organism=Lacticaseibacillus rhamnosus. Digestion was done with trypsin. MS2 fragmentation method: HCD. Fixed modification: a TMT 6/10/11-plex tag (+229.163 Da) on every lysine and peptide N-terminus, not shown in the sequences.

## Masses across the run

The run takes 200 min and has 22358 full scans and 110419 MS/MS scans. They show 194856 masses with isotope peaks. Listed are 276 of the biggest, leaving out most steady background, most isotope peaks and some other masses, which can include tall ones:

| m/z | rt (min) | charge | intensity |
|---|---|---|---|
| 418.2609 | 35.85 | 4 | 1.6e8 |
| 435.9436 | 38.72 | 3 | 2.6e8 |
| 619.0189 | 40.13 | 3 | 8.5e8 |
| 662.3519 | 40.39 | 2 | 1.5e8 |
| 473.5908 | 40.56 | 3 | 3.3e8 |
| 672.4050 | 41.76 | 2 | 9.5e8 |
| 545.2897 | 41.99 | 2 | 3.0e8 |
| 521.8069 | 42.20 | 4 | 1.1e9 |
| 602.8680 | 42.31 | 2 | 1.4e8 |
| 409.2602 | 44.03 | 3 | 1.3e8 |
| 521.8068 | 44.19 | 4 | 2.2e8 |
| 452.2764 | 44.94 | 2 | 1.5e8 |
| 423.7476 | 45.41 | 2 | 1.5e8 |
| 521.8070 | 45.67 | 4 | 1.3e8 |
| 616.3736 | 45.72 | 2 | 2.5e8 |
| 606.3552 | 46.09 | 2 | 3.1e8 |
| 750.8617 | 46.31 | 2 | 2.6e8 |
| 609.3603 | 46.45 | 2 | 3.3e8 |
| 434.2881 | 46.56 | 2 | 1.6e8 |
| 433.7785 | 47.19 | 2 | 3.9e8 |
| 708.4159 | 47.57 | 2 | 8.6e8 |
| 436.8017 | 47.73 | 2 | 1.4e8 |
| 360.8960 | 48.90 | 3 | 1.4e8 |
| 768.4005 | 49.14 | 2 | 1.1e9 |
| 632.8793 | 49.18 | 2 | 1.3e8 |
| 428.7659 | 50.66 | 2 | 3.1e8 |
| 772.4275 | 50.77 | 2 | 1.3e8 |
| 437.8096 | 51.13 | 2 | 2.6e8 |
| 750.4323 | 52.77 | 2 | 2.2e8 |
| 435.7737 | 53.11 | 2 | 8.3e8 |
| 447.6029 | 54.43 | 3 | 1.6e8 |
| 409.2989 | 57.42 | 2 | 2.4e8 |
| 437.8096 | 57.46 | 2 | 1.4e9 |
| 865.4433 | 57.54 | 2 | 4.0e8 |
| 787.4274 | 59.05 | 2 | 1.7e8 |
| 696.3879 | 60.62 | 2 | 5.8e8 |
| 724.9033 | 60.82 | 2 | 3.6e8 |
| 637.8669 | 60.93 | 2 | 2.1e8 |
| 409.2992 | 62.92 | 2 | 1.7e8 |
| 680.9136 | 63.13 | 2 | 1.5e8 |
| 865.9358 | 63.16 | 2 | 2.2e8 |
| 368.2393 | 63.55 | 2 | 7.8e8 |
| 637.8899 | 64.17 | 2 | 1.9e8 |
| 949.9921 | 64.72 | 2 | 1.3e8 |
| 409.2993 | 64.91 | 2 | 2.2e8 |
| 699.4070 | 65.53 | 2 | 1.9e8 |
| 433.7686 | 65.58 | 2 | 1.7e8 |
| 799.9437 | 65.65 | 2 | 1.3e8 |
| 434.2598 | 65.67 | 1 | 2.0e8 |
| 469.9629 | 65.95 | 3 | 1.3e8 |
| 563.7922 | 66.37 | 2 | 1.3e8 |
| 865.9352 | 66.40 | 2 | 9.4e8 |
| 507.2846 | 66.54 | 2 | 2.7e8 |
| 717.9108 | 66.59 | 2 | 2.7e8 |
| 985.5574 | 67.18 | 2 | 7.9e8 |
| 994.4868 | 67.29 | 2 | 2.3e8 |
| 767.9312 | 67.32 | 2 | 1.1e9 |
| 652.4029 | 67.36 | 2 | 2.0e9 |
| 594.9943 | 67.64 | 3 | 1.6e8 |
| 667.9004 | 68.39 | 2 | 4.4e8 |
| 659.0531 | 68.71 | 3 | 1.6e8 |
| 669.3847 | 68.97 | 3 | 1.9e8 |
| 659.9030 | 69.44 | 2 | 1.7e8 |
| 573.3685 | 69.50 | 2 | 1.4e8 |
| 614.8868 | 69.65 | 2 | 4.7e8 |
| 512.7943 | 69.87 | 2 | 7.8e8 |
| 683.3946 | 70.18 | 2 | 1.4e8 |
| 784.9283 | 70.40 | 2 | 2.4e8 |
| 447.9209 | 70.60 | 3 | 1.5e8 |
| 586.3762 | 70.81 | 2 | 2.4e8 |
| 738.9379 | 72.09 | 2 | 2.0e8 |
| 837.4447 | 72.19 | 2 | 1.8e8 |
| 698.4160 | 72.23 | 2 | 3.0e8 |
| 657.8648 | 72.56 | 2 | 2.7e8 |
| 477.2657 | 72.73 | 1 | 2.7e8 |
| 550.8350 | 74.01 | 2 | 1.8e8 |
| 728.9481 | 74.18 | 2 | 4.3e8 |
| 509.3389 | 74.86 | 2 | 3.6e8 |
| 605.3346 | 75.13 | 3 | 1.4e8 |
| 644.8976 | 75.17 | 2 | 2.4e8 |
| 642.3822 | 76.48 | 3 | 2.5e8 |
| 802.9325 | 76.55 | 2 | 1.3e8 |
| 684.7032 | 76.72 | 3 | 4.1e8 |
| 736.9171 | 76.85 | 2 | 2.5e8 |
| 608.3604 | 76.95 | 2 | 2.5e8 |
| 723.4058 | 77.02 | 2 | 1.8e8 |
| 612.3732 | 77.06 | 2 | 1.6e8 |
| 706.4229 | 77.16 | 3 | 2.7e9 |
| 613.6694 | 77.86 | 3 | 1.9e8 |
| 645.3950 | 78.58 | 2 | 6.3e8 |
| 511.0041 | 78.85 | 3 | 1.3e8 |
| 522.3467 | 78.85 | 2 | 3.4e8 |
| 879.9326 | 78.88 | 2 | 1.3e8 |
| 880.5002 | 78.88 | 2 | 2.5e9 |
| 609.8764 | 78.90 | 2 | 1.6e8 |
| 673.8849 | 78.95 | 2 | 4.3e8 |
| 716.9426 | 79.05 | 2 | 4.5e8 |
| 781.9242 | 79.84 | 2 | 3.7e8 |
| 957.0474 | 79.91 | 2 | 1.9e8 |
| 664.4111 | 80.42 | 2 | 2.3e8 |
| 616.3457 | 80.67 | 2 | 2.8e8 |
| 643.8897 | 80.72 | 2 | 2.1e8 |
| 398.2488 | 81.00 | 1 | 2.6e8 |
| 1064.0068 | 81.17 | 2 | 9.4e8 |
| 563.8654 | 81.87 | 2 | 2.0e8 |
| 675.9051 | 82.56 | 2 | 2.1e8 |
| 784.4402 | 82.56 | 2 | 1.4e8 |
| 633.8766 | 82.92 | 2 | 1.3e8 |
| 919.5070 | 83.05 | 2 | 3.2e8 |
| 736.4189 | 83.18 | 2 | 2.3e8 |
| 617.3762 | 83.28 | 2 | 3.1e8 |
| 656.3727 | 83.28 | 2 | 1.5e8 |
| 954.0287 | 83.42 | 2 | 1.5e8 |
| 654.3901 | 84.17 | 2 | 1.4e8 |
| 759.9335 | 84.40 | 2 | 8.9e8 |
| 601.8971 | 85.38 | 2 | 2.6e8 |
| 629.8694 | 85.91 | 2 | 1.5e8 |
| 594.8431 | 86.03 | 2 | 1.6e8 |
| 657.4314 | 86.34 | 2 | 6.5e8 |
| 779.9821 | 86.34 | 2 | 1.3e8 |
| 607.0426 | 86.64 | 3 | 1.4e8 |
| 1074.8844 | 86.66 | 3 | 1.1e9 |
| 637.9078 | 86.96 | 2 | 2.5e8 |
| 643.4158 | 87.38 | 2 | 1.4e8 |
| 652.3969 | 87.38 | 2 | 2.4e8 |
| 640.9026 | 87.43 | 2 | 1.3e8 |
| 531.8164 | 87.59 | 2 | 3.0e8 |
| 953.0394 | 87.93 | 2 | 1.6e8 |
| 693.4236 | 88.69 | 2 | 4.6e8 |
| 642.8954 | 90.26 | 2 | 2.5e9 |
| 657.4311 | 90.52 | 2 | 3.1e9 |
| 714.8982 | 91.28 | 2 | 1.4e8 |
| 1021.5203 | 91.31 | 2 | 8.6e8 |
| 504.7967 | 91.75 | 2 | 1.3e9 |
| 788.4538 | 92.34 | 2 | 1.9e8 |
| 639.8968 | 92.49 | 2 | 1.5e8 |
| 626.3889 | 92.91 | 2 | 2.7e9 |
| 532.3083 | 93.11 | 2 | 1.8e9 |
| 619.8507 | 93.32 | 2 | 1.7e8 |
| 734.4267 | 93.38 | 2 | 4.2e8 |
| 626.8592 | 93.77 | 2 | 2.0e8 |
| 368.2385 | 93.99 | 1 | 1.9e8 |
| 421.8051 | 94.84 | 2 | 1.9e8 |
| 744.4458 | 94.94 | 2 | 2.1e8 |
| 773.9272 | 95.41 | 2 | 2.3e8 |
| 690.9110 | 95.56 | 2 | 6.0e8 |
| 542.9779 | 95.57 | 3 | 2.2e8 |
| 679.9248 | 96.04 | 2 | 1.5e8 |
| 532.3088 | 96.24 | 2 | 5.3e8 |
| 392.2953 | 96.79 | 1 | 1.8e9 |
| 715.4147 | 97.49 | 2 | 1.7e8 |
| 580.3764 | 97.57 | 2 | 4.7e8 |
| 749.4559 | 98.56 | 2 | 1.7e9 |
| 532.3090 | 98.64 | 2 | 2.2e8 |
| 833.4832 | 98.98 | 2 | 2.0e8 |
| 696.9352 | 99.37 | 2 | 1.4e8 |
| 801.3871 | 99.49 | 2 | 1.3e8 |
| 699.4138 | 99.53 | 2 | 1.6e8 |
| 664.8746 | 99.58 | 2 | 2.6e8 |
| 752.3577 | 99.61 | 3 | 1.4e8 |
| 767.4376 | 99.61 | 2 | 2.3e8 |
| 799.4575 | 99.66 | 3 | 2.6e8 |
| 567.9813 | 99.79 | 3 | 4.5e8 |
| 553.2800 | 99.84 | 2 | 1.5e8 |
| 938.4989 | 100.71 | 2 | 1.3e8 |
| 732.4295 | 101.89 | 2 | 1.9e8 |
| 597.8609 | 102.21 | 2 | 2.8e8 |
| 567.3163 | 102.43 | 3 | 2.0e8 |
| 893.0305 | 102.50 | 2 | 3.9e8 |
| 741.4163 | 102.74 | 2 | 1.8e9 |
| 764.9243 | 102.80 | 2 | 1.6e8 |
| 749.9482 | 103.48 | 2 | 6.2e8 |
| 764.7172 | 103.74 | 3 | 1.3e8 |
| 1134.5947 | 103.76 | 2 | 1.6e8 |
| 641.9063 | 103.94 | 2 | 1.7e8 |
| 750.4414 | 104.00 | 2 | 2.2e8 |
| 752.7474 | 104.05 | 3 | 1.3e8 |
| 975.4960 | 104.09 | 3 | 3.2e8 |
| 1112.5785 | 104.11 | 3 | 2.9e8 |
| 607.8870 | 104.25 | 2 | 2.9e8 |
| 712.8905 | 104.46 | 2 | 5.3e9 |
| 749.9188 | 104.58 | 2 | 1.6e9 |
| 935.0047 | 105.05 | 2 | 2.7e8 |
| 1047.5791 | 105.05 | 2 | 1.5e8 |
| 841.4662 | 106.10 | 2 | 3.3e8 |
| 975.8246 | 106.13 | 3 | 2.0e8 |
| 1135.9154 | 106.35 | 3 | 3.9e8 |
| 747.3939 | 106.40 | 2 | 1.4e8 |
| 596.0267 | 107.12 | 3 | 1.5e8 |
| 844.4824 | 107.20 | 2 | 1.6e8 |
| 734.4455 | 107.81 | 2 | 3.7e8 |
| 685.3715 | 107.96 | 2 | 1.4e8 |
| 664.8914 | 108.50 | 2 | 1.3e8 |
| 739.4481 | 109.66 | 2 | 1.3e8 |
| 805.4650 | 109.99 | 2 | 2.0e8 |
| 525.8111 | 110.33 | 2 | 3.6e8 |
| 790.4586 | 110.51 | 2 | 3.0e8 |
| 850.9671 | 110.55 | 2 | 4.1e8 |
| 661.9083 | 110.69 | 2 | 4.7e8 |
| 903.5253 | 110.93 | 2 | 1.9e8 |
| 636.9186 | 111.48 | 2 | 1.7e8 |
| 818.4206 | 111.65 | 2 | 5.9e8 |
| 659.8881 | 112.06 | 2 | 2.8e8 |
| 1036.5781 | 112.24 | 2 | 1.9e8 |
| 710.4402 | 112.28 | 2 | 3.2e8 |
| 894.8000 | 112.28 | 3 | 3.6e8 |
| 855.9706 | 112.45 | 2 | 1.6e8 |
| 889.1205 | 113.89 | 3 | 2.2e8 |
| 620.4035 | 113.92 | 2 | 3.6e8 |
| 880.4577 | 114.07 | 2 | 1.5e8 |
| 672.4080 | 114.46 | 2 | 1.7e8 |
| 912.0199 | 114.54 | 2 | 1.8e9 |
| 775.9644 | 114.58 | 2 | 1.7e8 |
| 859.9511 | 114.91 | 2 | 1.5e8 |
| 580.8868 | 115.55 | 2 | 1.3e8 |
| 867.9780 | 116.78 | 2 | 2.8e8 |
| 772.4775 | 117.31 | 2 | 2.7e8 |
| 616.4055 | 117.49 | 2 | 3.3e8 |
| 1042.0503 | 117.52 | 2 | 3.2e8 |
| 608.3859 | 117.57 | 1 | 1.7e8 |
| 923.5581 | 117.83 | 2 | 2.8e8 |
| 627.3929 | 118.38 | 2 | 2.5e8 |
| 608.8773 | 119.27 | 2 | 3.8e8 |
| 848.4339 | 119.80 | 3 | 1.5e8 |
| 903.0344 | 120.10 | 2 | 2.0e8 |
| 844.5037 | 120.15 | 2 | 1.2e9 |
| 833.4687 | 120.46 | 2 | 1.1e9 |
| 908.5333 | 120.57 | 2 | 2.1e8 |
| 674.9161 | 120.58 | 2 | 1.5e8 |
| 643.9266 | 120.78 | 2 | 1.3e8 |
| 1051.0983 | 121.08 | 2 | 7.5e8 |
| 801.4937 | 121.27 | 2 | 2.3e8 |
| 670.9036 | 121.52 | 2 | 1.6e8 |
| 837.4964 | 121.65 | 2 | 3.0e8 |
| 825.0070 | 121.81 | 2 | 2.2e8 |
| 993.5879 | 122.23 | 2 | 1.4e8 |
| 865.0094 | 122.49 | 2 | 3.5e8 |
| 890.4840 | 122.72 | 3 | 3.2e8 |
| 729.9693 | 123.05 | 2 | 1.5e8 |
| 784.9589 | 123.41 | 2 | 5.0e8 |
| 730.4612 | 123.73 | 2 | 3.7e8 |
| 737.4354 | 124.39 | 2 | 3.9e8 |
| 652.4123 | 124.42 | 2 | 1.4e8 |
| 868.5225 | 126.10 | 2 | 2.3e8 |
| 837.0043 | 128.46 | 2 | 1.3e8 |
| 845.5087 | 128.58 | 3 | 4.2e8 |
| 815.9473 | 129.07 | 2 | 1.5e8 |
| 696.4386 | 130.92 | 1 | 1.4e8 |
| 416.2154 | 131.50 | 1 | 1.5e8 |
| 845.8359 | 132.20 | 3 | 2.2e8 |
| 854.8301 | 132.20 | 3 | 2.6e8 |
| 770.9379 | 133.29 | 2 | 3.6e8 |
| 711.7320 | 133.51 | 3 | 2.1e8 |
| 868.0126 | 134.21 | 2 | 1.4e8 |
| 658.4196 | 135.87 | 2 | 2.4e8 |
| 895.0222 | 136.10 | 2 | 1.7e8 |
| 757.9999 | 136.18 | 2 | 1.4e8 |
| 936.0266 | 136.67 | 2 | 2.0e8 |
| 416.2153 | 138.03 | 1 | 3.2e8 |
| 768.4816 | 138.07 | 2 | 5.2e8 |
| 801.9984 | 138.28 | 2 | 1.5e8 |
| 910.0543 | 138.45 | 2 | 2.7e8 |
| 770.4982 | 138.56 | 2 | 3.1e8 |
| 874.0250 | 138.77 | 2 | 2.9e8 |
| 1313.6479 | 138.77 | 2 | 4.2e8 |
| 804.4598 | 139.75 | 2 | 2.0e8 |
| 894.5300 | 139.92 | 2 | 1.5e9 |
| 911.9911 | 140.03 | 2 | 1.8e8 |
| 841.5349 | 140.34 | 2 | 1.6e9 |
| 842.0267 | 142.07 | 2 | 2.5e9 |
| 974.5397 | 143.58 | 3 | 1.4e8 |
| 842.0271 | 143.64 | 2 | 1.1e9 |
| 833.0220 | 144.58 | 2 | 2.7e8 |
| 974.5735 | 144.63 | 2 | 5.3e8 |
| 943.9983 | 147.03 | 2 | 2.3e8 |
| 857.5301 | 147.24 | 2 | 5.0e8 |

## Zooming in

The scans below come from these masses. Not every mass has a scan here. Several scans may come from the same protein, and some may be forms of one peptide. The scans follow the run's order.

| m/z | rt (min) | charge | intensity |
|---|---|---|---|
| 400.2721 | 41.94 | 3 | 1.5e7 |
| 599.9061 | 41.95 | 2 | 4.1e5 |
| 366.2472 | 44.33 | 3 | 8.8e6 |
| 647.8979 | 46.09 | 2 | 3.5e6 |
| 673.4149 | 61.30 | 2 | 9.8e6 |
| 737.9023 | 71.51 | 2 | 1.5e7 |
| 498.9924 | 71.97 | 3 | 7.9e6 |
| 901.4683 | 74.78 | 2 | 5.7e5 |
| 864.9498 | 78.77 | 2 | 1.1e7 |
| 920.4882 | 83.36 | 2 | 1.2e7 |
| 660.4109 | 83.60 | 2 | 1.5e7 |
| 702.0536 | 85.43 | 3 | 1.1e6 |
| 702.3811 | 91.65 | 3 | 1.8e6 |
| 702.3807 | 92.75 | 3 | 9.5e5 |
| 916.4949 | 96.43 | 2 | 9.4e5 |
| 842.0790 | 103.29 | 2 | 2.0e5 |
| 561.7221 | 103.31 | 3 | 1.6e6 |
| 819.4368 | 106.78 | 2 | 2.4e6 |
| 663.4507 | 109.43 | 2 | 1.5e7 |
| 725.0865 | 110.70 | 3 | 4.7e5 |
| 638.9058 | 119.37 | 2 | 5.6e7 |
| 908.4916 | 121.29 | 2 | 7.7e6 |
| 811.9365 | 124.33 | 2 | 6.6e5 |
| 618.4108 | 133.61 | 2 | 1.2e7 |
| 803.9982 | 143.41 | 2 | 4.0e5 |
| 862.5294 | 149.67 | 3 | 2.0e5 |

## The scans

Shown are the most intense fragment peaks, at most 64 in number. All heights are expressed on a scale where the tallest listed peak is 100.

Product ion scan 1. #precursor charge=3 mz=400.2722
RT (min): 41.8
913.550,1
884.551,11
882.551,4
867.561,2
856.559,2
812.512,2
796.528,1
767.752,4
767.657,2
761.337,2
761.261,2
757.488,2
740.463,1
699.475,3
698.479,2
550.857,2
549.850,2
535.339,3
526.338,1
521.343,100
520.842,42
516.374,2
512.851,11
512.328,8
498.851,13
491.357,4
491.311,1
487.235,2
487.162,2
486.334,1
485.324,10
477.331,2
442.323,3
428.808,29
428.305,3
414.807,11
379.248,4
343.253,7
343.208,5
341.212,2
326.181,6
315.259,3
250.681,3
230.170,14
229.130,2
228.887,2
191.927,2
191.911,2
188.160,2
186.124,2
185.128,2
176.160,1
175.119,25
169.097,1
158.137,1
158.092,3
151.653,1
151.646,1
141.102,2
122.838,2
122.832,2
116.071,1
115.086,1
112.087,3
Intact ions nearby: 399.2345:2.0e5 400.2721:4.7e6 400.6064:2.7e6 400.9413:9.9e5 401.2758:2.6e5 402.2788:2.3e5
Fragment matches:
ion	m/z
b4++	428.808
y1	175.119
whole tag	230.170
b6++	512.851
b1	343.253
y3-NH3	326.181
y3	343.208
y5++	379.248
a1	315.259
immonium R-NH3	112.087
y1-NH3	158.092
b2	442.323
y5	757.488
y2-NH3	229.130
y6	856.559
b5++	477.331
y5-NH3	740.463
Interpretation: LVGKPAR [confident]
From: Glutamine ABC transporter substrate-binding protein (BWR10_14035, A0AAX0K009)

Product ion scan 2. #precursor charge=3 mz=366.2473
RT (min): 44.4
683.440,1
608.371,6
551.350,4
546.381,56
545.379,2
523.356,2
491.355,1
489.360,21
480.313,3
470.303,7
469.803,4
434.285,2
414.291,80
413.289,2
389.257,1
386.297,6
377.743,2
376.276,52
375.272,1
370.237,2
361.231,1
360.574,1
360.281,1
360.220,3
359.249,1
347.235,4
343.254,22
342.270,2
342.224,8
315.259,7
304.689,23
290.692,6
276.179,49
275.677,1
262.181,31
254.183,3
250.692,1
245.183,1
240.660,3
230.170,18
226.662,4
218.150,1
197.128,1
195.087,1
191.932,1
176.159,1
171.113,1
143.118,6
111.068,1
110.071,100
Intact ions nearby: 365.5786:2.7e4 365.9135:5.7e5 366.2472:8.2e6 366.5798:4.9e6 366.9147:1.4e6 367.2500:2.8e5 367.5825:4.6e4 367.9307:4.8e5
Fragment matches: nothing assigned
Interpretation: unknown

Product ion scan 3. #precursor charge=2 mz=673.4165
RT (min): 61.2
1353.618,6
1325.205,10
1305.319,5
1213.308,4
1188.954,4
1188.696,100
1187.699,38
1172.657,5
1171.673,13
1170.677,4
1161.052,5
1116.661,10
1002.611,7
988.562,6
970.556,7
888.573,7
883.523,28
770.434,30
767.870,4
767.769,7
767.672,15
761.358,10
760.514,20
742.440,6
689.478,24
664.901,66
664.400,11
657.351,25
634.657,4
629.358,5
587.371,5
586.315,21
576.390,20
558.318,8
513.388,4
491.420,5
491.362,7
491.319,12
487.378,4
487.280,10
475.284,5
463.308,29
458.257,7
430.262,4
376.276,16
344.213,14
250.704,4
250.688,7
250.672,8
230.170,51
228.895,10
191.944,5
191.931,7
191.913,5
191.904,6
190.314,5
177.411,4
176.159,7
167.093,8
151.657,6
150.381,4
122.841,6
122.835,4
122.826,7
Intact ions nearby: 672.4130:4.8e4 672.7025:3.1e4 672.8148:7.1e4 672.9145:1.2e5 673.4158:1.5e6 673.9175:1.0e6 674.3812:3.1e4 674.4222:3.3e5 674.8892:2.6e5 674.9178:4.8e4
Fragment matches:
ion	m/z
p-NH3++	664.901
whole tag	230.170
b5	770.434
y2	463.308
b6	883.523
b4	657.351
y4	689.478
b3	586.315
y5	760.514
y3	576.390
y1	376.276
b1	344.213
a3	558.318
y7	1002.611
b2	458.257
b7	970.556
y6	888.573
a5	742.440
a4	629.358
a2	430.262
Interpretation: NNQALISK [confident]
From: Glutamine ABC transporter substrate-binding protein (BWR10_14035, A0AAX0K009)

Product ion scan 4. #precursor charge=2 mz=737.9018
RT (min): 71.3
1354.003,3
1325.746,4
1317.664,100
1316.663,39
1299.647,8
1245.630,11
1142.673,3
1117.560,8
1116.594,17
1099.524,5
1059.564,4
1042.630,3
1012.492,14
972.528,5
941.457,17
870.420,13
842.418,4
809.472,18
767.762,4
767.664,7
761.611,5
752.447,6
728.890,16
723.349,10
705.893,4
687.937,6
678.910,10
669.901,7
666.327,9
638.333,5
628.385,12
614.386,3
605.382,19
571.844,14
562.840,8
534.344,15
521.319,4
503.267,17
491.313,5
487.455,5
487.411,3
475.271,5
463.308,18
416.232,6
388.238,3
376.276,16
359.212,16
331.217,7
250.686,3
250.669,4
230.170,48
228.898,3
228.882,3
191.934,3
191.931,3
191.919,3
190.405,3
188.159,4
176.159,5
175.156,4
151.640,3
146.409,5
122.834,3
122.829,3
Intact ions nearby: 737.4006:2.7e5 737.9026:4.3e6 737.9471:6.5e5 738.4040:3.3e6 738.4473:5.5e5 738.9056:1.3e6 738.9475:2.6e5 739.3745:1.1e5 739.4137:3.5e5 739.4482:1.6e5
Fragment matches:
ion	m/z
whole tag	230.170
y4	605.382
y2	463.308
y6	809.472
b3	503.267
y9	1116.594
b7	941.457
b1	359.212
y1	376.276
p-H2O++	728.890
y3	534.344
b8	1012.492
b6	870.420
b5	723.349
b4	666.327
a1	331.217
b2	416.232
y5	752.447
a3	475.271
b9	1099.524
y7	972.528
a4	638.333
a6	842.418
y8	1059.564
a2	388.238
Interpretation: EGSYGFAASK [confident]
From: Glutamine ABC transporter substrate-binding protein (BWR10_14035, A0AAX0K009)

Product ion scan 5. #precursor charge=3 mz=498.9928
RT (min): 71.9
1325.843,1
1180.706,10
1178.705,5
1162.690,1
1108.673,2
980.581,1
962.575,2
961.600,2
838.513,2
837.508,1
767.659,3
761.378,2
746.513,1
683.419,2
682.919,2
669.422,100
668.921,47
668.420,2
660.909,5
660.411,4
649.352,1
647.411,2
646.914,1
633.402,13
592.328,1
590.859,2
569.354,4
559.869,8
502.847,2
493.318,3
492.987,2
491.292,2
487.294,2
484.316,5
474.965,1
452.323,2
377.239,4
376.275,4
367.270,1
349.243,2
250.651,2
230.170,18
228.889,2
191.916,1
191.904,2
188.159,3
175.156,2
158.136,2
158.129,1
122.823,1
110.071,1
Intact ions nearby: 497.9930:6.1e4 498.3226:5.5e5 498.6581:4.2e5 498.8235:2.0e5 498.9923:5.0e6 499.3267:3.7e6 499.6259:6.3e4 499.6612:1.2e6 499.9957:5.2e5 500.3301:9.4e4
Fragment matches:
ion	m/z
whole tag	230.170
y6++	559.869
y1	376.275
b1	377.239
p-NH3+++	493.318
y4++	452.323
y5++	502.847
p-H2O+++	492.987
a1	349.243
y2++	367.270
b4	649.352
b3	592.328
Interpretation: FNTGLKK [probable]
From: Glutamine ABC transporter substrate-binding protein (BWR10_14035, A0AAX0K009)

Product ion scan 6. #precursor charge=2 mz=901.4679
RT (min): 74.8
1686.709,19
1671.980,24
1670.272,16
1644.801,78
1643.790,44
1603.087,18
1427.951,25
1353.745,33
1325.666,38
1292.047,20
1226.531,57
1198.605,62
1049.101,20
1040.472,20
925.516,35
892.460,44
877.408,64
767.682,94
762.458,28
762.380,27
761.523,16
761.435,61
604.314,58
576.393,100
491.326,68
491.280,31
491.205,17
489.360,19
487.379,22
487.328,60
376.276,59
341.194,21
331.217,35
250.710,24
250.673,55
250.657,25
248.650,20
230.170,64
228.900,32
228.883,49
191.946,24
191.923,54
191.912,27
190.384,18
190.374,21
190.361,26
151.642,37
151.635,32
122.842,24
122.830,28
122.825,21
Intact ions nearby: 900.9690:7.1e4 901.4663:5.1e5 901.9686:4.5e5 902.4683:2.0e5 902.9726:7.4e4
Fragment matches:
ion	m/z
y3	576.393
b7	877.408
whole tag	230.170
y9	1198.605
y1	376.276
b4	604.314
b10	1226.531
p-H2O++	892.460
y6	925.516
b1	331.217
y5	762.458
b6	762.380
b8	1040.472
y2	489.360
Interpretation: TGTDSADYAN(+0.98)SIK [confident]
From: Glutamine ABC transporter substrate-binding protein (BWR10_14035, A0AAX0K009)

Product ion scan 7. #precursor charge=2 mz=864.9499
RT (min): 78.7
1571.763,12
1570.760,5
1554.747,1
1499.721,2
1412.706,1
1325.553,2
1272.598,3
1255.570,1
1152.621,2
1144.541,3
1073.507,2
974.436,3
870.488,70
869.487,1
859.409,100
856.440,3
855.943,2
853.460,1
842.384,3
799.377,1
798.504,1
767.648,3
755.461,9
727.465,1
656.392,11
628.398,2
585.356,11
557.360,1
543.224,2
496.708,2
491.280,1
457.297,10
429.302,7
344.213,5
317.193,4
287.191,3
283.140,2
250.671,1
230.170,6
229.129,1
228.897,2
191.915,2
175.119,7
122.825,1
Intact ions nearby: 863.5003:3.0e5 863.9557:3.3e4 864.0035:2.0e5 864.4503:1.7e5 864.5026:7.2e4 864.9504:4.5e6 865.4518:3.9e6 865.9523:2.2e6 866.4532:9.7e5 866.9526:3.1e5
Fragment matches:
ion	m/z
y8	859.409
b7	870.488
b4	585.356
b5	656.392
b3	457.297
b6	755.461
y1	175.119
a3	429.302
whole tag	230.170
b2	344.213
y3	317.193
y8-NH3	842.384
p-NH3++	856.440
y11	1144.541
y9	974.436
y12	1272.598
b1	287.191
int(PGQ)	283.140
p-H2O++	855.943
a5	628.398
int(PGQME)	543.224
y10	1073.507
b10	1152.621
b12	1412.706
a4	557.360
a6	727.465
b7-NH3	853.460
y2-NH3	229.129
y12-NH3	1255.570
Interpretation: GGIQAVDPGQMEAAR [confident]
From: Glutamine ABC transporter substrate-binding protein (BWR10_14035, A0AAX0K009)

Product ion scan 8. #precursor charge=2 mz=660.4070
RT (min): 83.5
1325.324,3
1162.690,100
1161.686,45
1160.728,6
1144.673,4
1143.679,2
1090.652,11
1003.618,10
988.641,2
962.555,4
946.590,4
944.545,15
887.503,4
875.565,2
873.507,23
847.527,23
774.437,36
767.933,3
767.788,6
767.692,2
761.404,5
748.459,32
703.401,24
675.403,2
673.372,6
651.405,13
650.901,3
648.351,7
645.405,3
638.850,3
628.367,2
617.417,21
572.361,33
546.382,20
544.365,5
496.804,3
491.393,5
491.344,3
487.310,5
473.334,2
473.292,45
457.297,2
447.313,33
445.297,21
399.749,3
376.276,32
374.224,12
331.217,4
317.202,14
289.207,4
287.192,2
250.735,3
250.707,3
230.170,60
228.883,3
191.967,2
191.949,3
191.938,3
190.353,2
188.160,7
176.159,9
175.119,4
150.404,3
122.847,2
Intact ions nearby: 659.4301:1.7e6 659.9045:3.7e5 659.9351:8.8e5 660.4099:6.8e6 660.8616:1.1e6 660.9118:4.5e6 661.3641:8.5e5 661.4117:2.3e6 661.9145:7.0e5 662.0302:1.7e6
Fragment matches:
ion	m/z
whole tag	230.170
b3	473.292
b6	774.437
y2	447.313
b4	572.361
y1	376.276
y5	748.459
b5	703.401
b7	873.507
y6	847.527
a3	445.297
y4	617.417
y3	546.382
b8	944.545
b1	317.202
p-H2O++	651.405
b2	374.224
y8	1003.618
a4	544.365
y7	946.590
a1	289.207
a5	675.403
Interpretation: SGVVMAVAK [confident]
From: Glutamine ABC transporter substrate-binding protein (BWR10_14035, A0AAX0K009)

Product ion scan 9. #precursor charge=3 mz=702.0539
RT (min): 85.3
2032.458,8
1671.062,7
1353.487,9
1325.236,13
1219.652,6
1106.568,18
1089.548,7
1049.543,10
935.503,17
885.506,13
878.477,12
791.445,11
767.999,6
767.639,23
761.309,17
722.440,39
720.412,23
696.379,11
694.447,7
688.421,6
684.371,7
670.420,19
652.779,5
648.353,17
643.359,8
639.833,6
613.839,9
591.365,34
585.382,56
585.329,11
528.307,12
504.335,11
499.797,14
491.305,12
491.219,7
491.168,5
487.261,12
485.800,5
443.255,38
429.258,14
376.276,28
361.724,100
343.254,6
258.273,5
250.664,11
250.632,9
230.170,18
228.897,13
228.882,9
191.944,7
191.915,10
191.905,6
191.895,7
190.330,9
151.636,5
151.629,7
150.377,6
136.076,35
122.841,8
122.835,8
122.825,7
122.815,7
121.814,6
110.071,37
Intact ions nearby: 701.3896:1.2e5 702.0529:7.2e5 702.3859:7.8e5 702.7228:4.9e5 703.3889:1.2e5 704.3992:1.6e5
Fragment matches:
ion	m/z
b4++	361.724
b3	585.382
b4	722.440
b5++	443.255
immonium H	110.071
immonium Y	136.076
y3	591.365
y1	376.276
y4	720.412
whole tag	230.170
y9	1106.568
b10-H2O++	648.353
y7	935.503
b6++	499.797
b5	885.506
b7++	528.307
y6	878.477
p-NH3+++	696.379
y5	791.445
y2	504.335
b8++	585.329
y8	1049.543
b9++	613.839
a4	694.447
b1	343.254
y10	1219.652
Interpretation: IIEHYLGNGSAESQK [confident]
From: Glutamine ABC transporter substrate-binding protein (BWR10_14035, A0AAX0K009)

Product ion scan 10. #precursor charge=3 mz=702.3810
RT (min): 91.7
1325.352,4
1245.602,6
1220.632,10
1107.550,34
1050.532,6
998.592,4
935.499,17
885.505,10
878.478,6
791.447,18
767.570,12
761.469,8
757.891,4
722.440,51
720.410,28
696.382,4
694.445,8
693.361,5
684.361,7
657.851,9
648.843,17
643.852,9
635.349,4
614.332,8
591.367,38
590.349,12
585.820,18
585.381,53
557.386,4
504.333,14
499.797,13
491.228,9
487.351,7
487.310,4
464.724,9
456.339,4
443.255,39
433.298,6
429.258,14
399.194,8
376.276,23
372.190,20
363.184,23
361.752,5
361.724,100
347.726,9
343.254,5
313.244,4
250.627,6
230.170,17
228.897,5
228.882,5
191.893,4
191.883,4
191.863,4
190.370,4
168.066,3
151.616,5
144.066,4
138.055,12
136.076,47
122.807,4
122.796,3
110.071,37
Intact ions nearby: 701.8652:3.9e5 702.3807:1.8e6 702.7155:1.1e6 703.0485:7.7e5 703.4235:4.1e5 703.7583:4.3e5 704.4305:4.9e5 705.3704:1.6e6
Compared with scan 9, the neutral mass is about 0.98 Da heavier. Shared peaks include scan 9's b6++, y1, y2, y3, y4, y5, y6 and y7. Shifted by that mass, divided by the ion's charge: scan 9's b8++ to 585.820, b9++ to 614.332, y8 to 1050.532, y9 to 1107.550, y10 to 1220.632.
Fragment matches:
ion	m/z
b4++	361.724
b3	585.381
b4	722.440
immonium Y	136.076
b5++	443.255
y3	591.367
immonium H	110.071
y9	1107.550
y4	720.410
y1	376.276
y5	791.447
b8++	585.820
b10-H2O++	648.843
whole tag	230.170
y7	935.499
y2	504.333
b6++	499.797
b5	885.505
y10	1220.632
b10++	657.851
a4	694.445
b9++	614.332
b11-H2O++	684.361
y8	1050.532
y6	878.478
b11++	693.361
b1	343.254
p-H2O+++	696.382
b12++	757.891
y2-NH3	487.310
b6	998.592
b2	456.339
a3	557.386
Interpretation: IIEHYLGN(+0.98)GSAESQK [confident]
From: Glutamine ABC transporter substrate-binding protein (BWR10_14035, A0AAX0K009)

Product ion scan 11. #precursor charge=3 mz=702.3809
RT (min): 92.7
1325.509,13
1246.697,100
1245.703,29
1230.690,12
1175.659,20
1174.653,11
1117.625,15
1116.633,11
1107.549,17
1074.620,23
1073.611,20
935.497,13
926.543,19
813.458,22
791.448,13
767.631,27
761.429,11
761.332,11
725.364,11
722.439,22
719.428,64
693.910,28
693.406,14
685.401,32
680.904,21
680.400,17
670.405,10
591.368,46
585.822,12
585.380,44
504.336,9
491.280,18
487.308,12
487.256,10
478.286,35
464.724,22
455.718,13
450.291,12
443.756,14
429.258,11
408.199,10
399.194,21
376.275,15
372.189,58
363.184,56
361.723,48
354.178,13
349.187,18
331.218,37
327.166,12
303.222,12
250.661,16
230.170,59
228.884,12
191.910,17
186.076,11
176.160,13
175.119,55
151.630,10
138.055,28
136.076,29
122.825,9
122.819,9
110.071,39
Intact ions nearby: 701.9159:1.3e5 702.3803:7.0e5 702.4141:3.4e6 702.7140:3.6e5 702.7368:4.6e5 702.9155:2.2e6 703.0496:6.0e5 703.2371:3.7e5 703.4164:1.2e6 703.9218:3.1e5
The same precursor as scan 10. The peaks in common include scan 10's b4++, b8++, y1, y2, y3, y5, y7 and y9.
Fragment matches:
ion	m/z
whole tag	230.170
b4++	361.723
y3	591.368
b3	585.380
immonium H	110.071
immonium Y	136.076
b4	722.439
y9	1107.549
y1	376.275
y7	935.497
y5	791.448
y2-NH3	487.308
b8++	585.822
y2	504.336
Interpretation: IIEHYLGN(+0.98)GSAESQK [confident]
From: Glutamine ABC transporter substrate-binding protein (BWR10_14035, A0AAX0K009)

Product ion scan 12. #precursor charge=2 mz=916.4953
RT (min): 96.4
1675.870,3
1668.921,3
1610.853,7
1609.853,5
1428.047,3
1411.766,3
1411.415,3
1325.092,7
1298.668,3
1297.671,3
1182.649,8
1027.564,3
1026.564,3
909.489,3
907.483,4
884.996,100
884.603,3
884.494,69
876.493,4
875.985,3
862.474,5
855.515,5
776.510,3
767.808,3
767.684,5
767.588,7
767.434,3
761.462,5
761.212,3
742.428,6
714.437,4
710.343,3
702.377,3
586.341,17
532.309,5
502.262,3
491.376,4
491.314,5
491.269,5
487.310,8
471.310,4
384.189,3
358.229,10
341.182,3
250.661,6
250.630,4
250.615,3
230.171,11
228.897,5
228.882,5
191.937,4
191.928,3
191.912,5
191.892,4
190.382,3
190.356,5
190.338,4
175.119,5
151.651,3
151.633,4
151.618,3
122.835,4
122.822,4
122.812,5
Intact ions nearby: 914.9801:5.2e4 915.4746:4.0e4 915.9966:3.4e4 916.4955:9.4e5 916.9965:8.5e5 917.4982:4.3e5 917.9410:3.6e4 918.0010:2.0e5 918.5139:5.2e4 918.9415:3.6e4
Fragment matches:
ion	m/z
p-CH4SO++ isotope	884.996
p-CH4SO++	884.494
b3	586.341
whole tag	230.171
b1	358.229
y12-CH4SO	1182.649
b5	742.428
y1	175.119
b6	855.515
p-H2O++	907.483
a5	714.437
b2	471.310
y4	502.262
y10-CH4SO isotope	1027.564
y13-CH4SO isotope	1298.668
y13-CH4SO	1297.671
y10-CH4SO	1026.564
y6	702.377
y3-NH3	384.189
Interpretation: QIDGVIAGM(+15.99)SITPER [probable]
From: Glutamine ABC transporter substrate-binding protein (BWR10_14035, A0AAX0K009)

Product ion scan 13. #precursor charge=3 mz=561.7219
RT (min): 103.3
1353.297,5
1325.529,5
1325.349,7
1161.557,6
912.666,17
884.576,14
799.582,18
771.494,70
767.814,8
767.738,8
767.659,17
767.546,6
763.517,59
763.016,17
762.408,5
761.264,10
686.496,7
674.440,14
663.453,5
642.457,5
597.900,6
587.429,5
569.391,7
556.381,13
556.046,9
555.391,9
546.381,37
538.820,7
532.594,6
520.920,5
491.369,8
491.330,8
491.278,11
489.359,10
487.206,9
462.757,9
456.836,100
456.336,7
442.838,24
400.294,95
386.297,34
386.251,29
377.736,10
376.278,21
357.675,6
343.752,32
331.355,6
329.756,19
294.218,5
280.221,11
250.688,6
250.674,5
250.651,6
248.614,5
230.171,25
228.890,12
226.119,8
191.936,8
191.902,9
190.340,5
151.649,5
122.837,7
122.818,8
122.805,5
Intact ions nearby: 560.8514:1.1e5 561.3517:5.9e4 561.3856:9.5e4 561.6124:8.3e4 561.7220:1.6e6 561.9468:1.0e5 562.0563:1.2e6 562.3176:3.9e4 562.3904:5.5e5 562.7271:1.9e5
Fragment matches:
ion	m/z
b4++	456.836
b3++	400.294
y5	771.494
y3	546.381
b2++	343.752
y5++	386.251
whole tag	230.171
y1	376.278
b3	799.582
b4	912.666
y4	674.440
y6	884.576
p-NH3+++ isotope	556.381
y2	489.359
y5-NH3++	377.736
p-NH3+++	556.046
int(PQ)	226.119
b6++	569.391
b2	686.496
b7++	597.900
b1	587.429
b1++	294.218
Interpretation: KVILPQGIK [confident]
From: Glutamine ABC transporter substrate-binding protein (BWR10_14035, A0AAX0K009)

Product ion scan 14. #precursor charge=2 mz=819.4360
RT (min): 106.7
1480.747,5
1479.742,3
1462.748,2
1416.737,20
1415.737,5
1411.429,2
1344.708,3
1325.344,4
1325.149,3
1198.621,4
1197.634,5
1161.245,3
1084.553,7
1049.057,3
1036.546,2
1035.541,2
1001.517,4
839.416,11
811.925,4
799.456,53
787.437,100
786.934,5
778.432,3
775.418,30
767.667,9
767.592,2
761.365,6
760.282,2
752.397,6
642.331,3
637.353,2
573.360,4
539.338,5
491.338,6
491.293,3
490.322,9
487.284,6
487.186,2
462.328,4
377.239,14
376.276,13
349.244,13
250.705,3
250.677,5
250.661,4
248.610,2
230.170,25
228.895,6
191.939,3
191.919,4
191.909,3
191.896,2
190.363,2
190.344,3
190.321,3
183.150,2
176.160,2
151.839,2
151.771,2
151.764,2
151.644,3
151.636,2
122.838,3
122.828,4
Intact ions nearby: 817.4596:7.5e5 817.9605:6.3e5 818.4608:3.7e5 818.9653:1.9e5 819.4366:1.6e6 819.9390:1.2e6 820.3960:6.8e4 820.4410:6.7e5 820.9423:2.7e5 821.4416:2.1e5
Fragment matches:
ion	m/z
p-CH4SO++	787.437
y4	799.456
b5-CH4SO	775.418
whole tag	230.170
b1	377.239
a1	349.244
y1	376.276
b5	839.416
b2	490.322
y7-CH4SO	1084.553
y2	539.338
y8-CH4SO	1197.634
a2	462.328
y6	1001.517
b3-CH4SO	573.360
b7-CH4SO isotope	1036.546
b7-CH4SO	1035.541
b3	637.353
Interpretation: FLM(+15.99)SDPYYK [confident]
From: Glutamine ABC transporter substrate-binding protein (BWR10_14035, A0AAX0K009)

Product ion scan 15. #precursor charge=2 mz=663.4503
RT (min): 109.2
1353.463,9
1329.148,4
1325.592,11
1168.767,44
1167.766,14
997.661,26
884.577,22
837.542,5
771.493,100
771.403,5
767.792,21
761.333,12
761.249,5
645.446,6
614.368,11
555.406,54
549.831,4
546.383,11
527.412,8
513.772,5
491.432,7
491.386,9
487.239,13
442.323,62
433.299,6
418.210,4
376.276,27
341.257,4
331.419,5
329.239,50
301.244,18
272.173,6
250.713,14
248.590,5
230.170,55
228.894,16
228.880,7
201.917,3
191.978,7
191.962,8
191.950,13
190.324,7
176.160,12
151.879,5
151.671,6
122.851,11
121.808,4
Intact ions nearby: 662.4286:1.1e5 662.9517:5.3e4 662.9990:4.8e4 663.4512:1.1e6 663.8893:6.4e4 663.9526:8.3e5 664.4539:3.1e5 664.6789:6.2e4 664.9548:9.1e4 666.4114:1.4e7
Relative to scan 13, this peptide measures about 357.26 Da lighter. Recurring here: that scan's y1, y3, y5 and y6. Shifted by that mass: that scan's b2 to 329.239 (b1 here), b3 to 442.323 (b2 here), b4 to 555.406 (b3 here).
Fragment matches:
ion	m/z
y5	771.493
b2	442.323
whole tag	230.170
b3	555.406
b1	329.239
y1	376.276
y7	997.661
y6	884.577
a1	301.244
y3	546.383
a3	527.412
b6	837.542
Interpretation: VILPQGIK [confident]
From: Glutamine ABC transporter substrate-binding protein (BWR10_14035, A0AAX0K009)

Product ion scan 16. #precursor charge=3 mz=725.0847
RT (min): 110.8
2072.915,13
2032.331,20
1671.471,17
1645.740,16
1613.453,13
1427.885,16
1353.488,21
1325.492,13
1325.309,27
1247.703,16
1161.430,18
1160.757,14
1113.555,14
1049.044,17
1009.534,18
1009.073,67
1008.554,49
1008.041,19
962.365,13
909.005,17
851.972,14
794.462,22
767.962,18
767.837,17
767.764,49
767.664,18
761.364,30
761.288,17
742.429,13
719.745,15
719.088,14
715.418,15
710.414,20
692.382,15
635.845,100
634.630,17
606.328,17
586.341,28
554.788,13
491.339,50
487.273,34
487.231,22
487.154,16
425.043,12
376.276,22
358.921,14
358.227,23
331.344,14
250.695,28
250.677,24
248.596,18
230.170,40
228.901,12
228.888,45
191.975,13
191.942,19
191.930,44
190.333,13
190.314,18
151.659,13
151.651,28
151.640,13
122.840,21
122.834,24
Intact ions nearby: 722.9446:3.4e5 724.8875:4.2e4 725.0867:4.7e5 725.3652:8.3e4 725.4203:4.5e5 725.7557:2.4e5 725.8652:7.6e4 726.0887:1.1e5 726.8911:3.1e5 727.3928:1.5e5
Against scan 12, this peptide measures about 341.26 Da heavier. The peaks in common include that scan's b1, b3 and b5.
Fragment matches:
ion	m/z
whole tag	230.170
b3	586.341
b1	358.227
y1	376.276
y13++	794.462
y9	1247.703
p-H2O+++	719.088
y14++	851.972
b5	742.429
Interpretation: QIDGVIAGMSITPERK [possible]
From: Glutamine ABC transporter substrate-binding protein (BWR10_14035, A0AAX0K009), if the peptide is right

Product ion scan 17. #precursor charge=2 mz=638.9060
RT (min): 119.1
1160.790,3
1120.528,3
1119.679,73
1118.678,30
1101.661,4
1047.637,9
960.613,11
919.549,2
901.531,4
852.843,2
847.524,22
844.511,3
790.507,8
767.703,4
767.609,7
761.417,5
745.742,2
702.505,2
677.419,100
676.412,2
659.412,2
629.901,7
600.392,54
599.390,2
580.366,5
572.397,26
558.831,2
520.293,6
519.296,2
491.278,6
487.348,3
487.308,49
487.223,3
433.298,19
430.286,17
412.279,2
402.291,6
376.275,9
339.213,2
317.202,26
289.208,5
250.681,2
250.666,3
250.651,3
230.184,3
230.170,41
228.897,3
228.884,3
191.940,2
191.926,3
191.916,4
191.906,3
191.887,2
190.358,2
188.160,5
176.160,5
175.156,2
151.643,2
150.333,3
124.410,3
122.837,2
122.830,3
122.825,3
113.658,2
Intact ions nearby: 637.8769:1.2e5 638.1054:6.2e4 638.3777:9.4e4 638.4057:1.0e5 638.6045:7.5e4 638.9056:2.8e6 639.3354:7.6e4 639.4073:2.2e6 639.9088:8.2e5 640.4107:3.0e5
Fragment matches:
ion	m/z
y4	677.419
b4	600.392
b3	487.308
whole tag	230.170
a4	572.397
b1	317.202
y6	847.524
y2	433.298
b2	430.286
y7	960.613
y1	376.275
y5	790.507
p-H2O++	629.901
a2	402.291
y3	580.366
a1	289.208
b7	901.531
b6	844.511
y4-H2O	659.412
y4++	339.213
b2-H2O	412.279
Interpretation: SLGLPFGK [confident]
From: Glutamine ABC transporter substrate-binding protein (BWR10_14035, A0AAX0K009)

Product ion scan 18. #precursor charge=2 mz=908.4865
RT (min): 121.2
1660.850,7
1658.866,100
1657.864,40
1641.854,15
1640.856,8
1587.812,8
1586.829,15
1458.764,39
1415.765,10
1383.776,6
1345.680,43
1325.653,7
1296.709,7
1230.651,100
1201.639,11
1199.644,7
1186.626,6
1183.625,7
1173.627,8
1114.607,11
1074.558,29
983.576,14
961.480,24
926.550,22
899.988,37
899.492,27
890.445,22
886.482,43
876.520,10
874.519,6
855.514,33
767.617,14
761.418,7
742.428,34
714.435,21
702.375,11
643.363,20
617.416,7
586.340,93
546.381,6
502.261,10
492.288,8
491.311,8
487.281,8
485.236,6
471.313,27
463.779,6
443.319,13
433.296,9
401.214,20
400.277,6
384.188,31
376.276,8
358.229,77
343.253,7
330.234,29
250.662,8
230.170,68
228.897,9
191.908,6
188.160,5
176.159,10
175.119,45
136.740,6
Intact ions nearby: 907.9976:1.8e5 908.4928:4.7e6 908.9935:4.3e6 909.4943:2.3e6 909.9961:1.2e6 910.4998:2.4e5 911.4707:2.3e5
Compared with scan 12, the neutral mass is about 16.02 Da lighter. Recurring here: scan 12's b1, b2, b3, b5, b6, y1, y4 and y6.
Fragment matches:
ion	m/z
y12	1230.651
b3	586.340
b1	358.229
whole tag	230.170
y1	175.119
y13	1345.680
y14	1458.764
p-NH3++	899.988
b5	742.428
b6	855.514
y3-NH3	384.188
a1	330.234
y10	1074.558
p-H2O++	899.492
b2	471.313
y9	961.480
b7	926.550
y8	890.445
a5	714.435
y3	401.214
b4	643.363
b14	1641.854
b8	983.576
a2	443.319
y6	702.375
b9	1114.607
b10	1201.639
y4	502.261
b12	1415.765
y11	1173.627
b10-H2O	1183.625
b11-H2O	1296.709
y4-NH3	485.236
Interpretation: QIDGVIAGMSITPER [probable]
From: Glutamine ABC transporter substrate-binding protein (BWR10_14035, A0AAX0K009)
Probable co-eluting peptide: LGLTQEAQEALGK (2+), giving y1 376.276, b2 400.277, y2 433.296, y3 546.381, y4 617.416, y6 874.519, b9 1199.644, b11 1383.776

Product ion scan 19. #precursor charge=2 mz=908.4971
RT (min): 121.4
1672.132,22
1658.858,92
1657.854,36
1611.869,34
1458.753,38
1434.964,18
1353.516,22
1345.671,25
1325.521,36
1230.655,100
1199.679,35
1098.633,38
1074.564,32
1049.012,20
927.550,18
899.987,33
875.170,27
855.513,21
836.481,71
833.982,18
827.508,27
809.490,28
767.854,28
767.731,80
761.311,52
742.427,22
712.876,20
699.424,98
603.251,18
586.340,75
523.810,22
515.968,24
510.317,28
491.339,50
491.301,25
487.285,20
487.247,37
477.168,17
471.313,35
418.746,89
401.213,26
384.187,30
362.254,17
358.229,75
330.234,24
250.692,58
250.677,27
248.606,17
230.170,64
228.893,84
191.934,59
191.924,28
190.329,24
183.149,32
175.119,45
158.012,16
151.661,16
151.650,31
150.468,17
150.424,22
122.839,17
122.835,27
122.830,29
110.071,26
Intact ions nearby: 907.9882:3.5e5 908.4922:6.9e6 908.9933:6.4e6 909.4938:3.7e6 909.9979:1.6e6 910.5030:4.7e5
The same precursor as scan 18 and at about the same time. Shared peaks include scan 18's b5, b6, y1, y3, y10, y12, y13 and y14.
Fragment matches:
ion	m/z
y12	1230.655
b3	586.340
b1	358.229
whole tag	230.170
y1	175.119
y14	1458.753
b2	471.313
p-NH3++	899.987
y10	1074.564
y3-NH3	384.187
y3	401.213
y13	1345.671
a1	330.234
b5	742.427
b6	855.513
Interpretation: QIDGVIAGMSITPER [confident]
From: Glutamine ABC transporter substrate-binding protein (BWR10_14035, A0AAX0K009)
Probable co-eluting peptide: IQVEHPITEM(+15.99)VTGVDLVQAQLR (3+), giving b4 699.424, y7 827.508, b5 836.481, y10 1098.633, y11 1199.679

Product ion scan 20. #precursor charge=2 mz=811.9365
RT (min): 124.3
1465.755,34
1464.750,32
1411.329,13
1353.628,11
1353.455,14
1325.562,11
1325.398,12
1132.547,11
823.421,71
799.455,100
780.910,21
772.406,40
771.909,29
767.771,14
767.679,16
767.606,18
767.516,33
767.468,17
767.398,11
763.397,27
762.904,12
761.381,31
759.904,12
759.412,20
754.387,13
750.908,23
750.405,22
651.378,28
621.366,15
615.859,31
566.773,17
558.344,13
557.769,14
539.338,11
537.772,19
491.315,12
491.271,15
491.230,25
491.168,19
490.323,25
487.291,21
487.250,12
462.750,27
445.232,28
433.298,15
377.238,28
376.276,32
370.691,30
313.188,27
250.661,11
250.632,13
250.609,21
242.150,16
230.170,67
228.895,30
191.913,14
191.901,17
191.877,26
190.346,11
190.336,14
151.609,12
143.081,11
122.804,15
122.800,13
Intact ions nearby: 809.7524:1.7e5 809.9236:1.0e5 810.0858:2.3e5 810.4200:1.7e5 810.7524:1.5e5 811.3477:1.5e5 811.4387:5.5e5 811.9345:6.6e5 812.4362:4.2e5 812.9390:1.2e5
Fragment matches:
ion	m/z
y4	799.455
b5	823.421
whole tag	230.170
y1	376.276
b1	377.238
b2	490.323
b3	621.366
y7-H2O++	557.769
y2	539.338
y7	1132.547
Interpretation: FLMSDPYYK via the M+1 peak [confident]
From: Glutamine ABC transporter substrate-binding protein (BWR10_14035, A0AAX0K009)

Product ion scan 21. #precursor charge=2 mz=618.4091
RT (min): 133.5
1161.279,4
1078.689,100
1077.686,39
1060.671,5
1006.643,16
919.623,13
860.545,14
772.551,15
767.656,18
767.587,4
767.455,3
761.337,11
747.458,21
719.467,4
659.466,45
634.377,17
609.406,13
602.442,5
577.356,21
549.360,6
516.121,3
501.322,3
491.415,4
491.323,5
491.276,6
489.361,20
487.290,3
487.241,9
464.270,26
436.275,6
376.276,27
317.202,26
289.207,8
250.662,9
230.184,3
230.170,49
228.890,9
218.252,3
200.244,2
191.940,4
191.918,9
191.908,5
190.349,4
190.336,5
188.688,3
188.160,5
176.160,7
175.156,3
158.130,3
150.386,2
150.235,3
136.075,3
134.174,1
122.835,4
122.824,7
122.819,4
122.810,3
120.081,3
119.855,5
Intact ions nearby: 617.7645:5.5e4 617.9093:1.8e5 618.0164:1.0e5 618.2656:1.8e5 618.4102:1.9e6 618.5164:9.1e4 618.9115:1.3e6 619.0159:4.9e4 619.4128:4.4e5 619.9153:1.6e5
Fragment matches:
ion	m/z
whole tag	230.170
y4	659.466
y1	376.276
b2	464.270
b1	317.202
b3	577.356
b5	747.458
y2	489.361
b4	634.377
y5	772.551
b6	860.545
y6	919.623
p-H2O++	609.406
a1	289.207
a3	549.360
a2	436.275
y3	602.442
a5	719.467
immonium F	120.081
Interpretation: SFIGLLK [probable]
From: Glutamine ABC transporter substrate-binding protein (BWR10_14035, A0AAX0K009)

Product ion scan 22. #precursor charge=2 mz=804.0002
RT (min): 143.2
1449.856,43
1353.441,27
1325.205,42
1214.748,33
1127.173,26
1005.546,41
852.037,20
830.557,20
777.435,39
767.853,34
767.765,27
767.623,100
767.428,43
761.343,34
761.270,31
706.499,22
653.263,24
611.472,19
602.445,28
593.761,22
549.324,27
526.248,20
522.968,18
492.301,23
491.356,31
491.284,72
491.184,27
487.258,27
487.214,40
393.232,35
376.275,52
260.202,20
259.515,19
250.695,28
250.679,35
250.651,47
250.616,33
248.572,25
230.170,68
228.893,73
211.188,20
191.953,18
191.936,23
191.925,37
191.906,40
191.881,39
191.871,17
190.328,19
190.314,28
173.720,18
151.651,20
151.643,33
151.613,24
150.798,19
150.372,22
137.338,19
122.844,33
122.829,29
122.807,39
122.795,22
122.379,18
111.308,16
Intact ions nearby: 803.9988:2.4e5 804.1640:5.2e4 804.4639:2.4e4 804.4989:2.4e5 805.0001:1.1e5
Fragment matches:
ion	m/z
whole tag	230.170
y1	376.275
b7	1005.546
b5	777.435
b1	393.232
y9	1214.748
y3	602.445
b3	549.324
b2	492.301
y5	830.557
Interpretation: YVGIDLDLIK [confident]
From: Glutamine ABC transporter substrate-binding protein (BWR10_14035, A0AAX0K009)

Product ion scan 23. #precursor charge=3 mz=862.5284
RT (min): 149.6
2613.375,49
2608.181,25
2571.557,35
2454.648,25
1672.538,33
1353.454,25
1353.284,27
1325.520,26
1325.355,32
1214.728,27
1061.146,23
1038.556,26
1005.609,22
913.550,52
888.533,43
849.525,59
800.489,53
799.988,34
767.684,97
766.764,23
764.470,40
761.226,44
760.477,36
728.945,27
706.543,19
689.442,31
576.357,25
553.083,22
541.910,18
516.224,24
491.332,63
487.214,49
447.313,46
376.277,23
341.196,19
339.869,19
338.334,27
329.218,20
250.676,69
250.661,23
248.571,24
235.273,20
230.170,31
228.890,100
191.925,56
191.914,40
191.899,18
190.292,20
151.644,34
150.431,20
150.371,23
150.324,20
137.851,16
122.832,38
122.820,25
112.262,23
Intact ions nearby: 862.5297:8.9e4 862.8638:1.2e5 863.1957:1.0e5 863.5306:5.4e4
Fragment matches:
ion	m/z
b12++	849.525
b11++ isotope	800.489
b13++	913.550
y2	447.313
y6	888.533
b10++	764.470
y5	760.477
b11++	799.988
y4	689.442
whole tag	230.170
b9++	728.945
y3	576.357
y1	376.277
b15++	1005.609
Interpretation: VEIKPLGFNAAVQALEAK [confident]
From: Glutamine ABC transporter substrate-binding protein (BWR10_14035, A0AAX0K009)

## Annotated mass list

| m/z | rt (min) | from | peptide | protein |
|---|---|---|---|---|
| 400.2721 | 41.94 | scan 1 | LVGKPAR | Glutamine ABC transporter substrate-binding protein (A0AAX0K009) |
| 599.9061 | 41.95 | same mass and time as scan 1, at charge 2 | LVGKPAR | Glutamine ABC transporter substrate-binding protein (A0AAX0K009) |
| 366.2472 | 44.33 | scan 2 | unknown | - |
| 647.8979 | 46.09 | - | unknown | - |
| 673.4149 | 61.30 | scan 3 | NNQALISK | Glutamine ABC transporter substrate-binding protein (A0AAX0K009) |
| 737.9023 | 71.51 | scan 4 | EGSYGFAASK | Glutamine ABC transporter substrate-binding protein (A0AAX0K009) |
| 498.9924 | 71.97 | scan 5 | FNTGLKK | Glutamine ABC transporter substrate-binding protein (A0AAX0K009) |
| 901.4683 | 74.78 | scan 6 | TGTDSADYAN(+0.98)SIK | Glutamine ABC transporter substrate-binding protein (A0AAX0K009) |
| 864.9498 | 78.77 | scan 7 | GGIQAVDPGQMEAAR | Glutamine ABC transporter substrate-binding protein (A0AAX0K009) |
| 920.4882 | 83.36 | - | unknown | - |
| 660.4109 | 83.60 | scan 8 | SGVVMAVAK | Glutamine ABC transporter substrate-binding protein (A0AAX0K009) |
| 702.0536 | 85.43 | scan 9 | IIEHYLGNGSAESQK | Glutamine ABC transporter substrate-binding protein (A0AAX0K009) |
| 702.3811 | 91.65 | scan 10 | IIEHYLGN(+0.98)GSAESQK | Glutamine ABC transporter substrate-binding protein (A0AAX0K009) |
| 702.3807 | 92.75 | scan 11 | IIEHYLGN(+0.98)GSAESQK | Glutamine ABC transporter substrate-binding protein (A0AAX0K009) |
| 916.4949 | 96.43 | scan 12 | QIDGVIAGM(+15.99)SITPER | Glutamine ABC transporter substrate-binding protein (A0AAX0K009) |
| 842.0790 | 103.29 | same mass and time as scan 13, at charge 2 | KVILPQGIK | Glutamine ABC transporter substrate-binding protein (A0AAX0K009) |
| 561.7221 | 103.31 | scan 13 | KVILPQGIK | Glutamine ABC transporter substrate-binding protein (A0AAX0K009) |
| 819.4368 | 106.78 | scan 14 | FLM(+15.99)SDPYYK | Glutamine ABC transporter substrate-binding protein (A0AAX0K009) |
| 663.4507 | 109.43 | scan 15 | VILPQGIK | Glutamine ABC transporter substrate-binding protein (A0AAX0K009) |
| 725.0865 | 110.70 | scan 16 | QIDGVIAGMSITPERK (uncertain) | Glutamine ABC transporter substrate-binding protein (A0AAX0K009), if the peptide is right |
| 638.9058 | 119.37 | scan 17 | SLGLPFGK | Glutamine ABC transporter substrate-binding protein (A0AAX0K009) |
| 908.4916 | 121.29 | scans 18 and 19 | QIDGVIAGMSITPER | Glutamine ABC transporter substrate-binding protein (A0AAX0K009) |
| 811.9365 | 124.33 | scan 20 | FLMSDPYYK via the M+1 peak | Glutamine ABC transporter substrate-binding protein (A0AAX0K009) |
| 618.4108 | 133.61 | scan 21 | SFIGLLK | Glutamine ABC transporter substrate-binding protein (A0AAX0K009) |
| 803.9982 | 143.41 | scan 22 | YVGIDLDLIK | Glutamine ABC transporter substrate-binding protein (A0AAX0K009) |
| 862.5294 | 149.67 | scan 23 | VEIKPLGFNAAVQALEAK | Glutamine ABC transporter substrate-binding protein (A0AAX0K009) |

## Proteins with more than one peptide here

- Scans 1, 3, 4, 5, 6, 7, 8, 9, 10, 11, 12, 13, 14, 15, 17, 18, 19, 20, 21, 22 and 23: 16 peptides of Glutamine ABC transporter substrate-binding protein (BWR10_14035, A0AAX0K009). These scans cover residues 53-62, 72-104, 108-125, 144-156, 203-234, 244-258, 270-276, 377-399 and 403-411 of its 484 residues. Scan 16 may belong here too.